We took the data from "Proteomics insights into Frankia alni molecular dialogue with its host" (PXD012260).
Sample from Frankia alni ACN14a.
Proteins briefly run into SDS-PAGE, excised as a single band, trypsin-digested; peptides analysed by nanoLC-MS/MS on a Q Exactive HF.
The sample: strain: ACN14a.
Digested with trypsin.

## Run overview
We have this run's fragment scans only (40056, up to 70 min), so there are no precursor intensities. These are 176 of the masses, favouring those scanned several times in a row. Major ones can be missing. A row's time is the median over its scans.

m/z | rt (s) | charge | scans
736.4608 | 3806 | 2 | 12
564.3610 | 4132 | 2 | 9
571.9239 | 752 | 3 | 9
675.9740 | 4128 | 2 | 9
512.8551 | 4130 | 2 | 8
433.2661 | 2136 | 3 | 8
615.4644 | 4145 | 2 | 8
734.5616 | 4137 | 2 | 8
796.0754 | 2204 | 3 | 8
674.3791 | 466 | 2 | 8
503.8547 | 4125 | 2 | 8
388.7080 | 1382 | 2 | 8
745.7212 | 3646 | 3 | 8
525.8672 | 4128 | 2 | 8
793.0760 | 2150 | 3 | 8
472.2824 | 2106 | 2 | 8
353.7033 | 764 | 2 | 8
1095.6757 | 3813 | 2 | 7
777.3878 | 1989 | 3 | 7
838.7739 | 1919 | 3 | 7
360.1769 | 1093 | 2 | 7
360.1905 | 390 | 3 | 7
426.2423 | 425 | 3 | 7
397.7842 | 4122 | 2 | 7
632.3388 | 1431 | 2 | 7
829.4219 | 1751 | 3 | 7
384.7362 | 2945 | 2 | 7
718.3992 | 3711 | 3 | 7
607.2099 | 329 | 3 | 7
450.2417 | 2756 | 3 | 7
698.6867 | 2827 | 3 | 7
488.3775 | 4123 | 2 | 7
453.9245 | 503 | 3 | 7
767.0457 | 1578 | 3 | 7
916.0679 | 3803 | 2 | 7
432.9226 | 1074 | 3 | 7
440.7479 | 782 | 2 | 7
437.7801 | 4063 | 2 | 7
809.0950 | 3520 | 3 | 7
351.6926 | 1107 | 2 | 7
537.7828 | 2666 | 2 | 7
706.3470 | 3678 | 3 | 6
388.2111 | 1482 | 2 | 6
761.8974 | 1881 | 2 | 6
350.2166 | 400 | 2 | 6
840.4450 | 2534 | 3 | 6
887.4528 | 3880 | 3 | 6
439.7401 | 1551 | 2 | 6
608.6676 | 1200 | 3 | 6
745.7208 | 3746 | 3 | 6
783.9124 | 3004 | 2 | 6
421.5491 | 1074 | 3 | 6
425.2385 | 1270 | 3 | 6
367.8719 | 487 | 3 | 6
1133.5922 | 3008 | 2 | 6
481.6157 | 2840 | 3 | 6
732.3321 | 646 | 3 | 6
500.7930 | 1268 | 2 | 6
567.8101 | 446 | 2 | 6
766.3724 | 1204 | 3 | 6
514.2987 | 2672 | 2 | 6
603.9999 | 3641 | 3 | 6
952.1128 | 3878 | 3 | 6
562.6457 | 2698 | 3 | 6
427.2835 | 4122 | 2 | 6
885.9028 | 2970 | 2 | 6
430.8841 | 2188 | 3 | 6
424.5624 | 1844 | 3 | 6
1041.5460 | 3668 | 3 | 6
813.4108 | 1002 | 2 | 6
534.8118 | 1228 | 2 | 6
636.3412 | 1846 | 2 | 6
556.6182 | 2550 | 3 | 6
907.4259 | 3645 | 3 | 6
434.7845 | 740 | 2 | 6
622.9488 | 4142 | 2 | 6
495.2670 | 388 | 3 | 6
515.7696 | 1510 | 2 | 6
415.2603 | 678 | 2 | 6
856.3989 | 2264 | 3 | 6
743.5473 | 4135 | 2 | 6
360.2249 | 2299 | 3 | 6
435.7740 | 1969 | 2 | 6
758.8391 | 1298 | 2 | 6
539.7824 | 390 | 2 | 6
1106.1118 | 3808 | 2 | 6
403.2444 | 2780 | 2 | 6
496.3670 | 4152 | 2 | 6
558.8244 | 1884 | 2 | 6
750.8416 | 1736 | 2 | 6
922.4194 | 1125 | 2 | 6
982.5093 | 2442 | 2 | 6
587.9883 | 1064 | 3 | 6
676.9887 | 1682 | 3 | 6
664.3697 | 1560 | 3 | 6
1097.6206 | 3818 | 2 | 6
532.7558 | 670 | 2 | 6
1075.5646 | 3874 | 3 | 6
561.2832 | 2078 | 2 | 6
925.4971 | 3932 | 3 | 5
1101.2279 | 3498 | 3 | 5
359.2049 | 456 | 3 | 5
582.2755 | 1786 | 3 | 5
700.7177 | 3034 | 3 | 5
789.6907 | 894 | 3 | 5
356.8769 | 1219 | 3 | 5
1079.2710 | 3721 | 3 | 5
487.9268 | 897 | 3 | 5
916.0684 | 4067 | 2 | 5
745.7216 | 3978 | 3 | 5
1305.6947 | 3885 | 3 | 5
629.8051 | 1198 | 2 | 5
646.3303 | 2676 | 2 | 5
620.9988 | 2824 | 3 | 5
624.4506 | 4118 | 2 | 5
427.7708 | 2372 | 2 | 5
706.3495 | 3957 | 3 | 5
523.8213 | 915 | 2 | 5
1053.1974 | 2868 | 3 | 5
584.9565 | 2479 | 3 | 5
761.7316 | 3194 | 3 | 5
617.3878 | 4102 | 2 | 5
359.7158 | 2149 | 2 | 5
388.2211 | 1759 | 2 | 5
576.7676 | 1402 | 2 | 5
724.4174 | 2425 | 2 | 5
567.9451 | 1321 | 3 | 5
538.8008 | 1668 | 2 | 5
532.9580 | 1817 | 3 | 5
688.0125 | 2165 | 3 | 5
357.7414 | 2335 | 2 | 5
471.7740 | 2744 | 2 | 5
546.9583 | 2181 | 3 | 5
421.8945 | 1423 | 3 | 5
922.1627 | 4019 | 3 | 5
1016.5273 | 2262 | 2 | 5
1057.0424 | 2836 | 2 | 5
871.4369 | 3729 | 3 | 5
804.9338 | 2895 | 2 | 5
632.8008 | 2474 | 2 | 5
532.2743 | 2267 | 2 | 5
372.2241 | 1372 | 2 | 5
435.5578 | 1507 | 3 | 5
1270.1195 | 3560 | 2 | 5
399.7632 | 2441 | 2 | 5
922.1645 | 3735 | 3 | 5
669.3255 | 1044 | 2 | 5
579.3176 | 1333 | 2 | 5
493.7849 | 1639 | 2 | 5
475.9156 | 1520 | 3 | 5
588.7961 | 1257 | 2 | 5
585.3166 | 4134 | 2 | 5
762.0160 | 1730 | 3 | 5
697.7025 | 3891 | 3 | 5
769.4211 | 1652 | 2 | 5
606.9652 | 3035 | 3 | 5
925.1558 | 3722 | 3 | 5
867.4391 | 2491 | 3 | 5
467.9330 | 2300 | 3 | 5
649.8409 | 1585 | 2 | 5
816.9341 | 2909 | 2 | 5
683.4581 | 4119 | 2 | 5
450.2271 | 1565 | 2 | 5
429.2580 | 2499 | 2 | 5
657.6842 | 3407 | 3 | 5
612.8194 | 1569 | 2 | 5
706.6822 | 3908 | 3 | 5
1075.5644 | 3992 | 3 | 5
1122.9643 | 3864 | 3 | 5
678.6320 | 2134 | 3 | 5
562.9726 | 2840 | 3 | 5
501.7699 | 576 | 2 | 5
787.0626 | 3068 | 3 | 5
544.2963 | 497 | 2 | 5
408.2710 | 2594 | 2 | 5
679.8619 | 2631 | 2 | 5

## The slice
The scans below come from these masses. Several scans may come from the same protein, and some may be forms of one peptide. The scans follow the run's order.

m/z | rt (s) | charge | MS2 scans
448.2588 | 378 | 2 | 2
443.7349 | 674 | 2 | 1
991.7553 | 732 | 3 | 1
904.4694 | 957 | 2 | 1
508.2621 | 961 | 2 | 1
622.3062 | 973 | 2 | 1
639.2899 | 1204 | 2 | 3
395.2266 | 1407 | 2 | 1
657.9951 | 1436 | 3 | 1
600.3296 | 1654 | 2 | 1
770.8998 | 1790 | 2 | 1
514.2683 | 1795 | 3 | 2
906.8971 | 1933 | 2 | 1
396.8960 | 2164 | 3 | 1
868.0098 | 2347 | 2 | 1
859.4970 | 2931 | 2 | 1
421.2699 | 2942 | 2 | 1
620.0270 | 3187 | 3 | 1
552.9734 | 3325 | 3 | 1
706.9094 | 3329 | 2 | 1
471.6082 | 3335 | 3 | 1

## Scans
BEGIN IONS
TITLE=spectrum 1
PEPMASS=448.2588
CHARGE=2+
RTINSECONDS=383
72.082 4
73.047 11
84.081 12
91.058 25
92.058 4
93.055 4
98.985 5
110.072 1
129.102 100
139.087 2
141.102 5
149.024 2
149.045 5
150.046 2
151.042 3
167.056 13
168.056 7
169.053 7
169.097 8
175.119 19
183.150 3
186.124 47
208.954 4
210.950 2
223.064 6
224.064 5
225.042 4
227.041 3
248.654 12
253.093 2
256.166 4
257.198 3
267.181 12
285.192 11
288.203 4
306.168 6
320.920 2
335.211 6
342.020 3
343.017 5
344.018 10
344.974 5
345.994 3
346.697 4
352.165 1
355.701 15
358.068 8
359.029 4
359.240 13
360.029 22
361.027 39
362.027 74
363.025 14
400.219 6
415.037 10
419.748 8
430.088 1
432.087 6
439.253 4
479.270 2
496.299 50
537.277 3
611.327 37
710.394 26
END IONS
Peak annotations: y1 +R 175.119 | y2 +L 288.203 | y3 +A 359.240 | y4 +H 496.299 | y4++ 248.654 | y5 +D 611.327 | y5++ 306.168 | y6 +V 710.394 | y6++ 355.701 | y7++ +K 419.748 | b2 +GK 186.124 | b3 +V 285.192 | b4 +D 400.219 | b5 +H 537.277 | y4-NH3 479.270 | y6-H2O++ 346.697 | b2-NH3 169.097 | b3-H2O 267.181 | a3 257.198 | precursor-H2O++ 439.253 | imm. V 72.082 | imm. K-NH3 84.081 | imm. H 110.072
Best candidate: GKVDHALR, high
From: Oxidoreductase putative phenylacetaldehyde reductase and alcohol dehydrogenase domains (FRAAL2487, Q0RMW0)

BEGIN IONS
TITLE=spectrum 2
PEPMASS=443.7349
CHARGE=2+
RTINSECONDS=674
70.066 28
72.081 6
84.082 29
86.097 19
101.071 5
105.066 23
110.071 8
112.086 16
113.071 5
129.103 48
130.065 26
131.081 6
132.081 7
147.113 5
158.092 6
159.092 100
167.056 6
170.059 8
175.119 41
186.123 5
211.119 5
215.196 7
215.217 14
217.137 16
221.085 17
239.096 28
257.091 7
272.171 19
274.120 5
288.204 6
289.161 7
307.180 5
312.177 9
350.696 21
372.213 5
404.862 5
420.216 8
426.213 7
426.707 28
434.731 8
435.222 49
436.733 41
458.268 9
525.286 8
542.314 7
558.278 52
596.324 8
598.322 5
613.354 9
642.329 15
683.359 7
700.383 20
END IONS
Peak annotations: y1 +R 175.119 | y2 +P 272.171 | y5 +GGR 542.314 | y6 +A 613.354 | y6++ 307.180 | y7 +S 700.383 | y7++ 350.696 | b2 +WS 274.120 | y1-NH3 158.092 | y5-NH3 525.286 | y6-NH3 596.324 | y7-NH3 683.359 | precursor-H2O++ 434.731 | precursor-NH3++ 435.222 | imm. P 70.066 | imm. R-NH3 112.086 | imm. W 159.092
Best candidate: WSAGGRPR, high
From: Phosphate-binding protein of phosphate ABC transporter (FRAAL4942, Q0RG06)

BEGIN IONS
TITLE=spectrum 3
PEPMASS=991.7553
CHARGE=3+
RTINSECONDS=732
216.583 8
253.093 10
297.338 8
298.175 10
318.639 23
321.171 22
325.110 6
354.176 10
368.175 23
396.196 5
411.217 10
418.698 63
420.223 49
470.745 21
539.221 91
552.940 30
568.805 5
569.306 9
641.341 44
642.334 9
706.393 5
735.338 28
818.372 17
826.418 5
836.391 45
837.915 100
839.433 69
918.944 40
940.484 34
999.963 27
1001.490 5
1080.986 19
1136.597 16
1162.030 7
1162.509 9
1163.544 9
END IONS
Peak annotations: nothing assigned
Best candidate: no peptide assigned

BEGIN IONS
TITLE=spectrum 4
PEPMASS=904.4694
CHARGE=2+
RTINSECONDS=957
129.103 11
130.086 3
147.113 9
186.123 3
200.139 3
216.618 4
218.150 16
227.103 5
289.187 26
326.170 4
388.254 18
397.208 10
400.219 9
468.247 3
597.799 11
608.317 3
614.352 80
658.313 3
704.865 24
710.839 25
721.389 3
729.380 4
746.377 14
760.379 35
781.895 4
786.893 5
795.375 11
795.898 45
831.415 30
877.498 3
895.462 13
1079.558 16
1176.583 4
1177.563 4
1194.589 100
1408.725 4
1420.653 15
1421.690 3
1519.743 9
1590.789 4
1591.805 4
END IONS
Relative to scan 1, the neutral mass is about 912.42 Da heavier. Shared peaks include that scan's b2 and b4. Moved by the same mass, divided by the ion's charge: scan 1's y4 to 1408.725 (y13 here), y4++ to 704.865 (y13++ here).
Peak annotations: y1 +K 147.113 | y2 +A 218.150 | y3 +A 289.187 | y4 +V 388.254 | y6 +PE 614.352 | y7 +D 729.380 | y13 1408.725 | y13++ 704.865 | b2 +GK 186.123 | b4 +VD 400.219 | b6 +HA 608.317 | b8 +LR 877.498 | b10 +SD 1079.558 | b11 +D 1194.589 | b11++ 597.799 | b13++ +PE 710.839 | b14 +V 1519.743 | b14++ 760.379 | b15 +A 1590.789 | b15++ 795.898 | b16++ +A 831.415 | y1-H2O 129.103 | y1-NH3 130.086 | y2-H2O 200.139 | b11-H2O 1176.583 | b11-NH3 1177.563 | b15-H2O++ 786.893 | precursor-H2O++ 895.462 | int PE 227.103 | int PEV 326.170 | int PEVA 397.208 | int PEVAA 468.247 | b15 isotope 1591.805
Best candidate: GKVDHALRSDDPEVAAK, high
From: Oxidoreductase putative phenylacetaldehyde reductase and alcohol dehydrogenase domains (FRAAL2487, Q0RMW0)

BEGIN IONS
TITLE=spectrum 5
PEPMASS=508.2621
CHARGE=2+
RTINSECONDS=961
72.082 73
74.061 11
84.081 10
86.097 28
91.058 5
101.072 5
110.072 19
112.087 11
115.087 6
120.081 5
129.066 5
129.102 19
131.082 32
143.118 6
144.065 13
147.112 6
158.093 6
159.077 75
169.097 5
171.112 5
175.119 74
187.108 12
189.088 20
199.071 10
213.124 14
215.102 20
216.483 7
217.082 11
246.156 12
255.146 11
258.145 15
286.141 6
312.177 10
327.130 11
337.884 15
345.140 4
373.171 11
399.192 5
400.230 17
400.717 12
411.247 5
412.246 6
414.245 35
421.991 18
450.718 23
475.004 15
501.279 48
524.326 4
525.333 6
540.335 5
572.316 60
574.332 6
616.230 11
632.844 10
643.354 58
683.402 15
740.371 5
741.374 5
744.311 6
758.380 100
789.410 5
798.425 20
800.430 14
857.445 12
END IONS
Peak annotations: y1 +R 175.119 | y2 +A 246.156 | y4 +PA 414.245 | y5 +S 501.279 | y6 +A 572.316 | y7 +A 643.354 | y8 +D 758.380 | y9 +V 857.445 | b2 +SA 159.077 | b3 +V 258.145 | b4 +D 373.171 | y1-NH3 158.093 | y8-H2O 740.371 | a2 131.082 | int AV-CO 143.118 | int PA 169.097 | int AV 171.112 | int VD-CO 187.108 | int VD 215.102 | int AVD 286.141 | int DAAS 345.140 | imm. V 72.082 | imm. R-NH3 112.087
Best candidate: SAVDAASPAAR, high
From: Propionyl-CoA carboxylase beta chain (accD, Q0RL03)

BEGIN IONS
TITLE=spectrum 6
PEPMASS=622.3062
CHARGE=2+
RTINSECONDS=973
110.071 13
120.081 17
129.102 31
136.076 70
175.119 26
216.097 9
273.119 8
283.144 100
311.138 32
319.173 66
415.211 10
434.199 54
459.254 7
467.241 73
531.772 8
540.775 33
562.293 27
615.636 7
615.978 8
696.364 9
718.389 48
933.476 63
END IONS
Peak annotations: nothing assigned
Best candidate: not identified

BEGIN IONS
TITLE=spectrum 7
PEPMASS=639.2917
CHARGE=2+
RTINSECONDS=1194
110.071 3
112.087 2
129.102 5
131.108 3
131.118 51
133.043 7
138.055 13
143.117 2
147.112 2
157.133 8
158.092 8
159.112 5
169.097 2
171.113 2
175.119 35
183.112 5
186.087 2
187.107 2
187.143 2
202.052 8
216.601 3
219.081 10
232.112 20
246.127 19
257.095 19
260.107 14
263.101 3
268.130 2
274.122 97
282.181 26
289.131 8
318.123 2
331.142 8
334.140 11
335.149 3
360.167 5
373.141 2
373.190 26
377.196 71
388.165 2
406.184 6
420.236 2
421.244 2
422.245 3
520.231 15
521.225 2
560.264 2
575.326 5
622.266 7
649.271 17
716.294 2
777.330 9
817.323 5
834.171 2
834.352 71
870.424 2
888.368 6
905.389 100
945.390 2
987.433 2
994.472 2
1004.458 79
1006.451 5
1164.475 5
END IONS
Peak annotations: y1 +R 175.119 | y2 +C[Carbamidomethyl] 335.149 | y3 +A 406.184 | y4 +N 520.231 | y5 +E 649.271 | y6 +Q 777.330 | y7 +G 834.352 | y8 +A 905.389 | y9 +V 1004.458 | b2 +LC[Carbamidomethyl] 274.122 | b3 +V 373.190 | y1-NH3 158.092 | y2-NH3 318.123 | y7-NH3 817.323 | y8-NH3 888.368 | y9-NH3 987.433 | a2 246.127 | int VA-CO 143.117 | int VA 171.113 | int GQ 186.087 | int C[Carbamidomethyl]V-CO 232.112 | int C[Carbamidomethyl]V 260.107 | int C[Carbamidomethyl]VA 331.142 | int C[Carbamidomethyl]VAG 388.165 | imm. R-NH3 112.087 | imm. C(cam) 133.043
Best candidate: LC[Carbamidomethyl]VAGQENAC[Carbamidomethyl]R, high
From: Oxidoreductase putative phenylacetaldehyde reductase and alcohol dehydrogenase domains (FRAAL2487, Q0RMW0)

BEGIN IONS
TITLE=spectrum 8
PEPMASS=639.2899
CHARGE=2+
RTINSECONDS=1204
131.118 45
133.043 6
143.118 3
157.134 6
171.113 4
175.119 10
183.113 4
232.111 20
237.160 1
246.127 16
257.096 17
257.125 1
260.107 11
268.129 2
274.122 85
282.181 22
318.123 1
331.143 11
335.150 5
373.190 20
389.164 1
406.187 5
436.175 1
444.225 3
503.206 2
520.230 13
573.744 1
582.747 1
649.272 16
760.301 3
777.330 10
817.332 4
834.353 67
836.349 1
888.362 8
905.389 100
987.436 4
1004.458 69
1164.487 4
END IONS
The same precursor as scan 7 and at about the same time. The peaks in common include that scan's y2, y3, y4, y5, y6, y7, y8 and y9.
Peak annotations: y1 +R 175.119 | y2 +C[Carbamidomethyl] 335.150 | y3 +A 406.187 | y4 +N 520.230 | y5 +E 649.272 | y6 +Q 777.330 | y7 +G 834.353 | y8 +A 905.389 | y9 +V 1004.458 | y10 +C[Carbamidomethyl] 1164.487 | y10++ 582.747 | b2 +LC[Carbamidomethyl] 274.122 | b3 +V 373.190 | b4 +A 444.225 | y2-NH3 318.123 | y4-NH3 503.206 | y6-NH3 760.301 | y7-NH3 817.332 | y8-NH3 888.362 | y9-NH3 987.436 | y10-H2O++ 573.744 | a2 246.127 | int VA-CO 143.118 | int VA 171.113 | int C[Carbamidomethyl]V-CO 232.111 | int AGQ 257.125 | int C[Carbamidomethyl]V 260.107 | int C[Carbamidomethyl]VA 331.143 | imm. C(cam) 133.043
Best candidate: LC[Carbamidomethyl]VAGQENAC[Carbamidomethyl]R, high
From: Oxidoreductase putative phenylacetaldehyde reductase and alcohol dehydrogenase domains (FRAAL2487, Q0RMW0)

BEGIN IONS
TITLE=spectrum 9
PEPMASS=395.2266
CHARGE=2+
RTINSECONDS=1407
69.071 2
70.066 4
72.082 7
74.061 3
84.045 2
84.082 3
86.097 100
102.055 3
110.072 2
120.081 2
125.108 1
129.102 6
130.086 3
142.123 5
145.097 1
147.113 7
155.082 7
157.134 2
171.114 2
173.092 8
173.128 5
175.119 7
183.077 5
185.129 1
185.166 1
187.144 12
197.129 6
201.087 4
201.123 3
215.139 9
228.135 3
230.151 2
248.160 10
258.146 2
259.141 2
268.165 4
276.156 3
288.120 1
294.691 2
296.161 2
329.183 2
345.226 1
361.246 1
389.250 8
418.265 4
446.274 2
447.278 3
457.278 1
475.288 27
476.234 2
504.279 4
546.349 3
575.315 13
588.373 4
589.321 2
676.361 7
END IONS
Peak annotations: y1 +R 175.119 | y3 +LT 389.250 | y4 +D 504.279 | y5 +A 575.315 | y6 +T 676.361 | b2 +IT 215.139 | y2-NH3 259.141 | b2-H2O 197.129 | b3-H2O 268.165 | a2 187.144 | int TA-CO 145.097 | int TA-H2O 155.082 | int TA 173.092 | int TAD 288.120 | imm. T 74.061 | imm. L/I 86.097
Best candidate: ITADLTR, high
From: Oxidoreductase putative phenylacetaldehyde reductase and alcohol dehydrogenase domains (FRAAL2487, Q0RMW0)

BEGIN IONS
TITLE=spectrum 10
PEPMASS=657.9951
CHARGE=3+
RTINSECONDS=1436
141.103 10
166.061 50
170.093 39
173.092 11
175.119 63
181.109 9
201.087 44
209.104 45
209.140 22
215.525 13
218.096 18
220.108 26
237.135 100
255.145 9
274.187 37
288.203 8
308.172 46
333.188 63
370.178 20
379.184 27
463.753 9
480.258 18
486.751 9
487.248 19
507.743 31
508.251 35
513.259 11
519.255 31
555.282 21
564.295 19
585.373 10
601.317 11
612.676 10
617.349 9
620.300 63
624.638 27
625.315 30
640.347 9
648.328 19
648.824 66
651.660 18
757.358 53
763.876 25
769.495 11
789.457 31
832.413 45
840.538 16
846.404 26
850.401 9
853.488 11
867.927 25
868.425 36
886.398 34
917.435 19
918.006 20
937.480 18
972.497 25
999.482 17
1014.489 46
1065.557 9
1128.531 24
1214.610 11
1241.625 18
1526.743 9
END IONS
Peak annotations: y1 +R 175.119 | y3 +GT 333.188 | y5 +AD 519.255 | y6 +T 620.300 | y7 +H 757.358 | y7++ 379.184 | y8 +E 886.398 | y9 +L 999.482 | y10 +E 1128.531 | y11 +L 1241.625 | y14 +GEV 1526.743 | y14++ 763.876 | y15++ +H 832.413 | y16++ +A 867.927 | y17+++ +H 624.638 | b2 +VH 237.135 | b3 +A 308.172 | b9 972.497 | b9++ 486.751 | b11 +LE 1214.610 | y7-H2O++ 370.178 | a2 209.140 | precursor-H2O+++ 651.660 | int TA 173.092 | int HA-CO 181.109 | int HA 209.104 | b9++ isotope 487.248 | y16++ isotope 868.425
Best candidate: VHAHGEVLELEHTADGTR picked at isotope +1, high
From: GTPase HflX (hflX, Q0RDY0)

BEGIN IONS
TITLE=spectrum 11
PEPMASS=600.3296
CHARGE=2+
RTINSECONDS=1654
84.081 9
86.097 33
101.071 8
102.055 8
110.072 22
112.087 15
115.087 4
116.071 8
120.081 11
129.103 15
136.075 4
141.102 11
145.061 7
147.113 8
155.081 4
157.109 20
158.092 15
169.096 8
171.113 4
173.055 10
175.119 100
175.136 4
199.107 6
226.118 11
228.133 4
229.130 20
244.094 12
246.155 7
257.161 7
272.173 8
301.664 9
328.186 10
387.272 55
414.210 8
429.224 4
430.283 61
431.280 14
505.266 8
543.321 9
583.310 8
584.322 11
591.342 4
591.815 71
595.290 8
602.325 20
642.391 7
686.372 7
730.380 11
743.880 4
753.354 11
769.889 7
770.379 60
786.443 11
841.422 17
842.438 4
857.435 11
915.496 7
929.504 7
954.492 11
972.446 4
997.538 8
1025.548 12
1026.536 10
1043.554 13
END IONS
Peak annotations: y1 +R 175.119 | y2 +A 246.155 | y4 +AL 430.283 | y8 786.443 | y9 +E 915.496 | y10 +Q 1043.554 | b3 +RQE 414.210 | b5 +GL 584.322 | b6++ +A 328.186 | b7 +D 770.379 | b8 +A 841.422 | b9 +L 954.492 | b10 +A 1025.548 | y1-H2O 157.109 | y1-NH3 158.092 | y2-NH3 229.130 | y10-NH3 1026.536 | b7-NH3 753.354 | precursor-NH3++ 591.815 | int GL 171.113 | imm. L/I 86.097 | imm. Q 101.071 | imm. E 102.055 | imm. R-NH3 112.087
Best candidate: RQEGLADALAR, high
From: Phosphate-binding protein of phosphate ABC transporter (FRAAL4942, Q0RG06)

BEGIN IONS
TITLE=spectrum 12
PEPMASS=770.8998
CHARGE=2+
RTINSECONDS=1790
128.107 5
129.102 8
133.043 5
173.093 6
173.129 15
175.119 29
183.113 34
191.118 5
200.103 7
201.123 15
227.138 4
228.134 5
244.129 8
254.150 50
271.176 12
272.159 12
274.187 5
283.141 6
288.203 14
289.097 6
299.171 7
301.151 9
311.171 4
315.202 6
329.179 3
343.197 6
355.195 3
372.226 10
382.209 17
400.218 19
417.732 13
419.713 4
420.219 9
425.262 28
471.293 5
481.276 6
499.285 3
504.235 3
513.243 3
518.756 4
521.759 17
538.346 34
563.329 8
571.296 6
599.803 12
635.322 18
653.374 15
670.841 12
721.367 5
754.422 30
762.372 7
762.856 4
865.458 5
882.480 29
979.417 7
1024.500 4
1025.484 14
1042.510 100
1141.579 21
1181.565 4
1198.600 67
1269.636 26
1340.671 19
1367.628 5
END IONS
Peak annotations: y1 +R 175.119 | y2 +I 288.203 | y3 +H 425.262 | y4 +I 538.346 | y5 +D 653.374 | y6 +T 754.422 | y7 +Q 882.480 | y8 +C[Carbamidomethyl] 1042.510 | y8++ 521.759 | y9 +V 1141.579 | y9++ 571.296 | y10 +G 1198.600 | y10++ 599.803 | y11 +A 1269.636 | y11++ 635.322 | y12 +A 1340.671 | y12++ 670.841 | y13++ +T 721.367 | b2 +VT 201.123 | b3 +A 272.159 | b4 +A 343.197 | b5 +G 400.218 | b6 +V 499.285 | y2-NH3 271.176 | y7-NH3 865.458 | y8-H2O 1024.500 | y8-NH3 1025.484 | y8-NH3++ 513.243 | y10-NH3 1181.565 | b2-H2O 183.113 | b3-H2O 254.150 | b5-H2O 382.209 | b6-H2O 481.276 | a2 173.129 | a4 315.202 | a5 372.226 | a6 471.293 | int TA 173.093 | int AAG 200.103 | int AGV 228.134 | int TAA 244.129 | int C[Carbamidomethyl]Q 289.097 | int AAGV 299.171 | int TAAG 301.151 | imm. C(cam) 133.043
Best candidate: VTAAGVC[Carbamidomethyl]QTDIHIR, high
From: Oxidoreductase putative phenylacetaldehyde reductase and alcohol dehydrogenase domains (FRAAL2487, Q0RMW0)

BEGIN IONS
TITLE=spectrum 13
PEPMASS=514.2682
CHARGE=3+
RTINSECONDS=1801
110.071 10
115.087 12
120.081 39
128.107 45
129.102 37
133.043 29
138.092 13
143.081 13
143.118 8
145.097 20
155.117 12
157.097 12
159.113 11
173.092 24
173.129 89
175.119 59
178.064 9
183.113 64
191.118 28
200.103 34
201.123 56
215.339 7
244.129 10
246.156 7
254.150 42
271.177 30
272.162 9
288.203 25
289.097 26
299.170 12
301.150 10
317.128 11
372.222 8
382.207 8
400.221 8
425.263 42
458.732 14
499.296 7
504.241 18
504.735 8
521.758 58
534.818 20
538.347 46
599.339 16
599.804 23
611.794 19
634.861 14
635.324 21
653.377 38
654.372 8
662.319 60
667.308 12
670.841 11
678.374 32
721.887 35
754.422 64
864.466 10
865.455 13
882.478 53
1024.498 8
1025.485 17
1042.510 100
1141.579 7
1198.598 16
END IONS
Same neutral mass as scan 12, in a different charge state and at about the same time. Shared peaks include scan 12's y7, y8, y8++, y9, y10, y10++, y11++ and y12++.
Peak annotations: y1 +R 175.119 | y2 +I 288.203 | y3 +H 425.263 | y4 +I 538.347 | y5 +D 653.377 | y6 +T 754.422 | y7 +Q 882.478 | y8 +C[Carbamidomethyl] 1042.510 | y8++ 521.758 | y9 +V 1141.579 | y10 +G 1198.598 | y10++ 599.804 | y11++ +A 635.324 | y12++ +A 670.841 | b2 +VT 201.123 | b3 +A 272.162 | b5 +AG 400.221 | y2-NH3 271.177 | y7-H2O 864.466 | y7-NH3 865.455 | y8-H2O 1024.498 | y8-NH3 1025.485 | b2-H2O 183.113 | b3-H2O 254.150 | b5-H2O 382.207 | a2 173.129 | a5 372.222 | int AA-CO 115.087 | int GV-CO 129.102 | int AA 143.081 | int TA-CO 145.097 | int GV 157.097 | int TA 173.092 | int AAG 200.103 | int TAA 244.129 | int C[Carbamidomethyl]Q 289.097 | int AAGV 299.170 | int TAAG 301.150 | int GVC[Carbamidomethyl] 317.128 | imm. H 110.071 | imm. C(cam) 133.043
Best candidate: VTAAGVC[Carbamidomethyl]QTDIHIR, high
From: Oxidoreductase putative phenylacetaldehyde reductase and alcohol dehydrogenase domains (FRAAL2487, Q0RMW0)

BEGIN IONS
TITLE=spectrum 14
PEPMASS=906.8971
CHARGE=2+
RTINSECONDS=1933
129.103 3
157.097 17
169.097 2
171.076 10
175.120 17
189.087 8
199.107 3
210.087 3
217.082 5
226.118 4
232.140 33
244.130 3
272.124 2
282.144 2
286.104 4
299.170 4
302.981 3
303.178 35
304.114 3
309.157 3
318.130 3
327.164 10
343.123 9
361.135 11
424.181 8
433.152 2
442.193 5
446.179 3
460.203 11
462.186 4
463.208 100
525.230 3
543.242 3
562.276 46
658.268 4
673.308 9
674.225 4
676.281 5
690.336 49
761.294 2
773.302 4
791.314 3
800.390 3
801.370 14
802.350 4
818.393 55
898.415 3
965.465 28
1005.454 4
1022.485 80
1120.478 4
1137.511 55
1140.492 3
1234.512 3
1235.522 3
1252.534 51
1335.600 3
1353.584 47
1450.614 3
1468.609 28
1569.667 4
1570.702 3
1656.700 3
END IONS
Peak annotations: y1 +R 175.120 | y2 +G 232.140 | y3 +A 303.178 | y4 +C[Carbamidomethyl] 463.208 | y5 +V 562.276 | y6 +Q 690.336 | y7 +Q 818.393 | y8 +F 965.465 | y9 +G 1022.485 | y10 +D 1137.511 | y11 +D 1252.534 | y12 +T 1353.584 | y13 +D 1468.609 | y14 +T 1569.667 | y15 +S 1656.700 | b2 +VG 157.097 | b3 +S 244.130 | b5 +TD 460.203 | b7 +TD 676.281 | b8 +D 791.314 | y4-NH3 446.179 | y6-NH3 673.308 | y7-NH3 801.370 | y9-NH3 1005.454 | y10-NH3 1120.478 | y11-NH3 1235.522 | y13-H2O 1450.614 | b3-H2O 226.118 | b4-H2O 327.164 | b5-H2O 442.193 | b6-H2O 543.242 | b7-H2O 658.268 | b8-H2O 773.302 | a2 129.103 | int ST-H2O 171.076 | int ST 189.087 | int TD 217.082 | int STD-H2O 286.104 | int STD 304.114 | int TDT 318.130 | int GSTD 361.135
Best candidate: VGSTDTDDGFQQVC[Carbamidomethyl]AGR, high
From: Phosphate-binding protein of phosphate ABC transporter (FRAAL4942, Q0RG06)

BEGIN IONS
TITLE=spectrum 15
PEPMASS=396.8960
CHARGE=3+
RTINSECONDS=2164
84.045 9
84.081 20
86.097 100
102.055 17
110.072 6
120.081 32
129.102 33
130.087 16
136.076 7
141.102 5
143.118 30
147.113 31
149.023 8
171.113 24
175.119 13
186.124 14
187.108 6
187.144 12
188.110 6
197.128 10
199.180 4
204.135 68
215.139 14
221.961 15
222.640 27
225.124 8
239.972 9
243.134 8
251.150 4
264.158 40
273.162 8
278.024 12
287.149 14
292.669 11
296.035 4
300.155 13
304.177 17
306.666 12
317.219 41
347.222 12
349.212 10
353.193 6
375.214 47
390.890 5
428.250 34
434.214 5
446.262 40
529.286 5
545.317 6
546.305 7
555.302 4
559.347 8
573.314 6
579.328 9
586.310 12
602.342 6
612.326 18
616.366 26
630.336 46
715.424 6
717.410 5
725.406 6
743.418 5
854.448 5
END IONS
Peak annotations: y1 +K 147.113 | y2 +G 204.135 | y3 +L 317.219 | y4 +E 446.262 | y5 +L 559.347 | y6 +G 616.366 | y7 +T 717.410 | b2 +FR 304.177 | b3 +A 375.214 | b3++ 188.110 | b5 +PT 573.314 | b6 +G 630.336 | b7 +L 743.418 | y1-H2O 129.102 | y1-NH3 130.087 | y2-H2O 186.124 | y2-NH3 187.108 | y4-H2O 428.250 | b2-NH3 287.149 | b5-H2O 555.302 | b6-H2O 612.326 | b6-H2O++ 306.666 | b7-H2O 725.406 | b8-H2O 854.448 | a3 347.222 | a5 545.317 | a6 602.342 | a7 715.424 | precursor-H2O+++ 390.890 | int GL-CO 143.118 | int GL 171.113 | int LE-CO 215.139 | int LE-H2O 225.124 | int LE 243.134 | int GLE 300.155 | imm. E-H2O 84.045 | imm. K-NH3 84.081 | imm. L/I 86.097 | imm. E 102.055 | imm. F 120.081
Best candidate: FRAPTGLELGK, high
From: ABC transporter, ATP-binding subunit (FRAAL4568, Q0RH24)

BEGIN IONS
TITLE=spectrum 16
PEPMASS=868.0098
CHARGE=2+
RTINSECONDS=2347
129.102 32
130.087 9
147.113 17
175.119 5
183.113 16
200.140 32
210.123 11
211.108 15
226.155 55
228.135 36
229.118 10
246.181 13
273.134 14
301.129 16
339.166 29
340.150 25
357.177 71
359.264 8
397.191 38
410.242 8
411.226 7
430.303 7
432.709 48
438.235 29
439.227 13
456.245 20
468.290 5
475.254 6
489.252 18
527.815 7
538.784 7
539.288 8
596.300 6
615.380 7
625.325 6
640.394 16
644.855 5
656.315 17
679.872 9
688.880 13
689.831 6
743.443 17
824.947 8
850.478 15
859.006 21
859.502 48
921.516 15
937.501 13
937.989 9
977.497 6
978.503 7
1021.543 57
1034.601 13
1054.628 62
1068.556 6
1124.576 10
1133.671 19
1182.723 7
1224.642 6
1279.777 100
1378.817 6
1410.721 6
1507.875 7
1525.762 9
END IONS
Peak annotations: y1 +K 147.113 | y2 +V 246.181 | y3 +L 359.264 | y4 +A 430.303 | y6 +GQ 615.380 | y8 +GA 743.443 | y11 +PTI 1054.628 | y11++ 527.815 | y12 +K 1182.723 | y13 +P 1279.777 | y13++ 640.394 | y15 +EV 1507.875 | b2 +QV 228.135 | b3 +E 357.177 | b4 +V 456.245 | b14++ 688.880 | y1-H2O 129.102 | y1-NH3 130.087 | b2-H2O 210.123 | b2-NH3 211.108 | b3-H2O 339.166 | b3-NH3 340.150 | b4-H2O 438.235 | b13-NH3++ 644.855 | b14-H2O++ 679.872 | a2 200.140 | precursor-H2O++ 859.006 | precursor-NH3++ 859.502 | int PK 226.155 | int VE 229.118
Best candidate: QVEVPKPTIGAGQALVK, high
From: Oxidoreductase putative phenylacetaldehyde reductase and alcohol dehydrogenase domains (FRAAL2487, Q0RMW0)

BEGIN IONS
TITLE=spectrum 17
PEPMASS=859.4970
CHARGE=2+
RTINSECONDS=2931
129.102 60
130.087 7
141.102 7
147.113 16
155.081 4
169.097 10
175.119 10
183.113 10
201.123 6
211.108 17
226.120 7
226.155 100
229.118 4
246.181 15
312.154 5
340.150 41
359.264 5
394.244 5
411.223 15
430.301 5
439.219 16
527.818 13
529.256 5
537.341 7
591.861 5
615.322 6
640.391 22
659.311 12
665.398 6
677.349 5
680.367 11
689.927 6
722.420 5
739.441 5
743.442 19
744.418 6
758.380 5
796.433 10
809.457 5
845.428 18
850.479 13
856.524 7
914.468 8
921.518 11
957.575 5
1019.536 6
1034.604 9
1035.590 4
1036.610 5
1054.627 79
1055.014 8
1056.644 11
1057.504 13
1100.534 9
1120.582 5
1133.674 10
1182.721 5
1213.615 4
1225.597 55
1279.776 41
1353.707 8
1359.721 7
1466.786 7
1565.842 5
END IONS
Relative to scan 16, this peptide measures about 17.03 Da lighter. Recurring here: scan 16's y3, y4, y8, y11, y11++, y12, y13 and y13++. Shifted by that mass, divided by the ion's charge: that scan's b2 to 211.108, b3 to 340.150, b4 to 439.219, b14++ to 680.367.
Peak annotations: y1 +K 147.113 | y2 +V 246.181 | y3 +L 359.264 | y4 +A 430.301 | y8 743.442 | y9 +I 856.524 | y10 +T 957.575 | y11 +P 1054.627 | y11++ 527.818 | y12 +K 1182.721 | y12++ 591.861 | y13 +P 1279.776 | y13++ 640.391 | y14++ +V 689.927 | b2 +[Gln->pyro-Glu]-QV 211.108 | b3 +E 340.150 | b4 +V 439.219 | b14 1359.721 | b14++ 680.367 | y1-H2O 129.102 | y1-NH3 130.087 | y11-H2O 1036.610 | a2 183.113 | a3 312.154 | a4 411.223 | int VE-CO 201.123 | int PK 226.155 | int VE 229.118 | int PKPTI 537.341
Best candidate: [Gln->pyro-Glu]-QVEVPKPTIGAGQALVK, high
From: Oxidoreductase putative phenylacetaldehyde reductase and alcohol dehydrogenase domains (FRAAL2487, Q0RMW0)
Likely also present: LGPAMATGNTVVLKPAPDTPWNATR/3 at m/z 860.12, with y1 175.119 | y7 845.428 | y9 1057.504 | y11 1225.597 | y13 1466.786 | y14 1565.842

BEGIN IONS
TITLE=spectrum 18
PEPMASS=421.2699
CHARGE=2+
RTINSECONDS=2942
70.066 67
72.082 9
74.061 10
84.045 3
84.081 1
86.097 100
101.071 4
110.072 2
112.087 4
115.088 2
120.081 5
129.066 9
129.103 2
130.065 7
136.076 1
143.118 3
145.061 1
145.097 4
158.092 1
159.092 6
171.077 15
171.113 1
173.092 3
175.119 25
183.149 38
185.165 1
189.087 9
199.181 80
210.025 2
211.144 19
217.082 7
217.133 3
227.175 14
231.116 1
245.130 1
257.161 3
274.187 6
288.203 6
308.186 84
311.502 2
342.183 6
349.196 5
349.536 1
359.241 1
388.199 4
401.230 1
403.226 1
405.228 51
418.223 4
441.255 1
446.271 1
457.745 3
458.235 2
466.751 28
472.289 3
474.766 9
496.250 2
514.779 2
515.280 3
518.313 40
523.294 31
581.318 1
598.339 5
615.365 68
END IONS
Peak annotations: y1 +R 175.119 | y2 +V 274.187 | y3 +M 405.228 | y4 +L 518.313 | y5 +P 615.365 | y5++ 308.186 | b2 +LL 227.175 | y1-NH3 158.092 | y2-NH3 257.161 | y3-NH3 388.199 | y5-NH3 598.339 | a2 199.181 | int LP-CO 183.149 | int LP 211.144 | int MV 231.116 | int LM 245.130 | int PLM 342.183 | int PLMV 441.255 | imm. P 70.066 | imm. V 72.082 | imm. L/I 86.097 | imm. R-NH3 112.087
Best candidate: LLPLMVR, high
From: Uncharacterized protein (FRAAL6476, Q0RBT5)

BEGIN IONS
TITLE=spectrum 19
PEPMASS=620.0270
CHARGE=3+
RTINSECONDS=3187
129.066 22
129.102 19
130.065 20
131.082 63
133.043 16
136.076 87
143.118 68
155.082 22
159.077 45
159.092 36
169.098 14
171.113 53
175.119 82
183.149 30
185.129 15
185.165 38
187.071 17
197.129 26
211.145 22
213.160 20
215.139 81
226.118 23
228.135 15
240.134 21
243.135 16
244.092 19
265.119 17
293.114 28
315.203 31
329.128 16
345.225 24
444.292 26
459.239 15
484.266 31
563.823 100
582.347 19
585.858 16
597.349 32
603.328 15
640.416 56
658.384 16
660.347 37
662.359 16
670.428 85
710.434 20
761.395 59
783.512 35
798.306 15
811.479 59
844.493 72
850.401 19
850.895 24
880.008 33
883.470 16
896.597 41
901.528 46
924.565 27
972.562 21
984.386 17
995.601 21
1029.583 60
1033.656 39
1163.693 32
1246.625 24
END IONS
Peak annotations: y1 +R 175.119 | y6 670.428 | y7 +L 783.512 | y8 +L 896.597 | y9 +H 1033.656 | y10++ +H 585.858 | y15++ 844.493 | y16++ +A 880.008 | b2 +VA 171.113 | b3 +G 228.135 | a2 143.118
Best candidate: VAGFEIAHHLLPIVVSR, high
From: Phosphate-binding protein of phosphate ABC transporter (FRAAL4942, Q0RG06)
Likely also present: EIYEC[Carbamidomethyl]PAAITLLTAHR/3 at m/z 619.99, with b2 243.135 | y4 484.266 | y5 597.349 | y6 710.434 | y7 811.479 | y8 924.565 | y9 995.601 | y11 1163.693

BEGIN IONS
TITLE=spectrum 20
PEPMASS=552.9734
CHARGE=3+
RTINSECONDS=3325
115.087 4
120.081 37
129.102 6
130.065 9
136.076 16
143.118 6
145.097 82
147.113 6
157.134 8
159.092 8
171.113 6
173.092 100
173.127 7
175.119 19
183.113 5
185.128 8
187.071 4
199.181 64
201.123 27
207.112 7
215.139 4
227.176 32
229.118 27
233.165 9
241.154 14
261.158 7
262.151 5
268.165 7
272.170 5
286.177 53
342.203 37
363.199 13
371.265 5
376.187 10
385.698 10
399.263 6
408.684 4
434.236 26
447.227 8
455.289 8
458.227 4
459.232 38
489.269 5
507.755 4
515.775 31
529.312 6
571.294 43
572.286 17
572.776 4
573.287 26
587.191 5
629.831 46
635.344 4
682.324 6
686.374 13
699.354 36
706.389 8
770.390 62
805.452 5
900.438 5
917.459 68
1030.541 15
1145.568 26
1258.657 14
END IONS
Peak annotations: y1 +R 175.119 | y2 +S 262.151 | y3 +T 363.199 | y4 +A 434.236 | y5 +H 571.294 | y6 +Q 699.354 | y7 +A 770.390 | y7++ 385.698 | y8 +F 917.459 | y8++ 459.232 | y9 +I 1030.541 | y9++ 515.775 | y10 +D 1145.568 | y10++ 573.287 | y11 +L 1258.657 | y11++ 629.831 | y12++ +I 686.374 | b2 +TA 173.092 | b3 +L 286.177 | b4 +I 399.263 | y6-NH3 682.324 | y8-NH3 900.438 | b3-H2O 268.165 | a2 145.097 | a4 371.265 | int AL-CO 157.134 | int AL 185.128 | int LI-CO 199.181 | int LD-CO 201.123 | int LI 227.176 | int LD 229.118 | int IF-CO 233.165 | int IF 261.158 | int ILD 342.203 | int DIF 376.187 | int DIFA 447.227 | int LILD 455.289 | int LDIF 489.269 | imm. F 120.081
Best candidate: TALILDIFAQHATSR, high
From: GTPase HflX (hflX, Q0RDY0)

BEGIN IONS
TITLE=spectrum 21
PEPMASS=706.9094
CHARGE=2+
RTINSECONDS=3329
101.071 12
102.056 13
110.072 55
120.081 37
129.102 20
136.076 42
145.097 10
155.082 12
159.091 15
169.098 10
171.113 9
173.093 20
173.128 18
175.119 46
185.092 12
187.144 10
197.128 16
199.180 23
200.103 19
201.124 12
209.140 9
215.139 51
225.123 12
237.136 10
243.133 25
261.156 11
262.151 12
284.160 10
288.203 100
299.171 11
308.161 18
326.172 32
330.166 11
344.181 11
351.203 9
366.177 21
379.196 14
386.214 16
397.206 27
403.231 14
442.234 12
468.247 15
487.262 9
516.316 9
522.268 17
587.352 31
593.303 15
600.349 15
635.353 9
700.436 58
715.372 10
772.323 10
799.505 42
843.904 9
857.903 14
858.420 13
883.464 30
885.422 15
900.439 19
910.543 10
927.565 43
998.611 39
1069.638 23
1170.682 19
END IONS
Peak annotations: y1 +R 175.119 | y2 +I 288.203 | y3 +D 403.231 | y4 +L 516.316 | y5 +A 587.352 | y6 +I 700.436 | y7 +V 799.505 | y8 +Q 927.565 | y10 +AA 1069.638 | y11 +T 1170.682 | b2 +EL 243.133 | b3 +T 344.181 | y8-NH3 910.543 | b2-H2O 225.123 | b3-H2O 326.172 | b4-H2O 397.206 | b5-H2O 468.247 | a1 102.056 | a2 215.139 | int TA-CO 145.097 | int TA-H2O 155.082 | int TA 173.093 | int AQ 200.103 | int AQV 299.171 | imm. Q 101.071
Best candidate: ELTAAQVIALDIR, high
From: Oxidoreductase putative phenylacetaldehyde reductase and alcohol dehydrogenase domains (FRAAL2487, Q0RMW0)

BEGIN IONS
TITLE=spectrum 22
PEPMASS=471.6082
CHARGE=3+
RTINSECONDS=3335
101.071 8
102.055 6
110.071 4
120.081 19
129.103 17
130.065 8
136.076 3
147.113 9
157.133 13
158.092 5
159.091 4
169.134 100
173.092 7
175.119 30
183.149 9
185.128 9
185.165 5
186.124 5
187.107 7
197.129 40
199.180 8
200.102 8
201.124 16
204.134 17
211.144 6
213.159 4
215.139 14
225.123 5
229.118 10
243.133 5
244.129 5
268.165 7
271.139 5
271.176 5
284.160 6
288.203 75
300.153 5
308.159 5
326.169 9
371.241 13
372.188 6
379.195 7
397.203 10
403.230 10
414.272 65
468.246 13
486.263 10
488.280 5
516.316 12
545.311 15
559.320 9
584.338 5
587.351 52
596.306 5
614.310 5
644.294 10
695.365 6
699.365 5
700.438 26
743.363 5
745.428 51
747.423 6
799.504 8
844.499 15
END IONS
The same neutral mass as scan 21, in a different charge state and at about the same time. Shared peaks include scan 21's b2, y1, y2, y3, y4, y5, y6 and y7.
Peak annotations: y1 +R 175.119 | y2 +I 288.203 | y3 +D 403.230 | y4 +L 516.316 | y5 +A 587.351 | y6 +I 700.438 | y7 +V 799.504 | b2 +EL 243.133 | b6 614.310 | y1-NH3 158.092 | y2-NH3 271.176 | b2-H2O 225.123 | b3-H2O 326.169 | b5-H2O 468.246 | b6-H2O 596.306 | a1 102.055 | a2 215.139 | int TAA 244.129 | int AAQ 271.139 | int TAAQ 372.188 | imm. Q 101.071
Best candidate: ELTAAQVIALDIR, high
From: Oxidoreductase putative phenylacetaldehyde reductase and alcohol dehydrogenase domains (FRAAL2487, Q0RMW0)

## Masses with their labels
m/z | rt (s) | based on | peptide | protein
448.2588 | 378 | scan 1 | GKVDHALR | Oxidoreductase putative phenylacetaldehyde reductase and alcohol dehydrogenase domains (Q0RMW0)
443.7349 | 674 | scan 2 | WSAGGRPR | Phosphate-binding protein of phosphate ABC transporter (Q0RG06)
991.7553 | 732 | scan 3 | unlabelled | -
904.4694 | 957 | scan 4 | GKVDHALRSDDPEVAAK | Oxidoreductase putative phenylacetaldehyde reductase and alcohol dehydrogenase domains (Q0RMW0)
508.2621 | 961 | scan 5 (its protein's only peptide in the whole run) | SAVDAASPAAR | accD (rests on one peptide)
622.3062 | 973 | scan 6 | unlabelled | -
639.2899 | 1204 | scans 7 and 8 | LC[Carbamidomethyl]VAGQENAC[Carbamidomethyl]R | Oxidoreductase putative phenylacetaldehyde reductase and alcohol dehydrogenase domains (Q0RMW0)
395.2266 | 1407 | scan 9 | ITADLTR | Oxidoreductase putative phenylacetaldehyde reductase and alcohol dehydrogenase domains (Q0RMW0)
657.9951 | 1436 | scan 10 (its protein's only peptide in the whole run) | VHAHGEVLELEHTADGTR picked at isotope +1 | hflX (rests on one peptide)
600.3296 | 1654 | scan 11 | RQEGLADALAR | Phosphate-binding protein of phosphate ABC transporter (Q0RG06)
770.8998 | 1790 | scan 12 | VTAAGVC[Carbamidomethyl]QTDIHIR | Oxidoreductase putative phenylacetaldehyde reductase and alcohol dehydrogenase domains (Q0RMW0)
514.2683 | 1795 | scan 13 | VTAAGVC[Carbamidomethyl]QTDIHIR | Oxidoreductase putative phenylacetaldehyde reductase and alcohol dehydrogenase domains (Q0RMW0)
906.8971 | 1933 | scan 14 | VGSTDTDDGFQQVC[Carbamidomethyl]AGR | Phosphate-binding protein of phosphate ABC transporter (Q0RG06)
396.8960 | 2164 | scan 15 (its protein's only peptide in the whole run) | FRAPTGLELGK | ABC transporter, ATP-binding subunit (Q0RH24) (rests on one peptide)
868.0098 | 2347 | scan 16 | QVEVPKPTIGAGQALVK | Oxidoreductase putative phenylacetaldehyde reductase and alcohol dehydrogenase domains (Q0RMW0)
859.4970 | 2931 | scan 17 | [Gln->pyro-Glu]-QVEVPKPTIGAGQALVK | Oxidoreductase putative phenylacetaldehyde reductase and alcohol dehydrogenase domains (Q0RMW0)
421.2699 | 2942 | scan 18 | LLPLMVR | Uncharacterized protein (Q0RBT5)
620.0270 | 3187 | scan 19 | VAGFEIAHHLLPIVVSR | Phosphate-binding protein of phosphate ABC transporter (Q0RG06)
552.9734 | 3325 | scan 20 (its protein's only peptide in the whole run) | TALILDIFAQHATSR | hflX (rests on one peptide)
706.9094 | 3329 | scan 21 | ELTAAQVIALDIR | Oxidoreductase putative phenylacetaldehyde reductase and alcohol dehydrogenase domains (Q0RMW0)
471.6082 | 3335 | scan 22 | ELTAAQVIALDIR | Oxidoreductase putative phenylacetaldehyde reductase and alcohol dehydrogenase domains (Q0RMW0)

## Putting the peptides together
- Scans 1, 4, 7, 8, 9, 12, 13, 16, 17, 21 and 22: 7 peptides of Oxidoreductase putative phenylacetaldehyde reductase and alcohol dehydrogenase domains (FRAAL2487, Q0RMW0). These scans cover residues 24-54, 104-114, 201-213, 222-238 and 324-330 of its 361 residues.
- Scans 2, 11, 14 and 19: 4 peptides of Phosphate-binding protein of phosphate ABC transporter (FRAAL4942, Q0RG06). These scans cover residues 138-148, 502-509, 638-654 and 673-689 of its 883 residues.
- Scans 10 and 20: 2 peptides of GTPase HflX (hflX, Q0RDY0). These scans cover residues 173-187 and 456-473 of its 491 residues.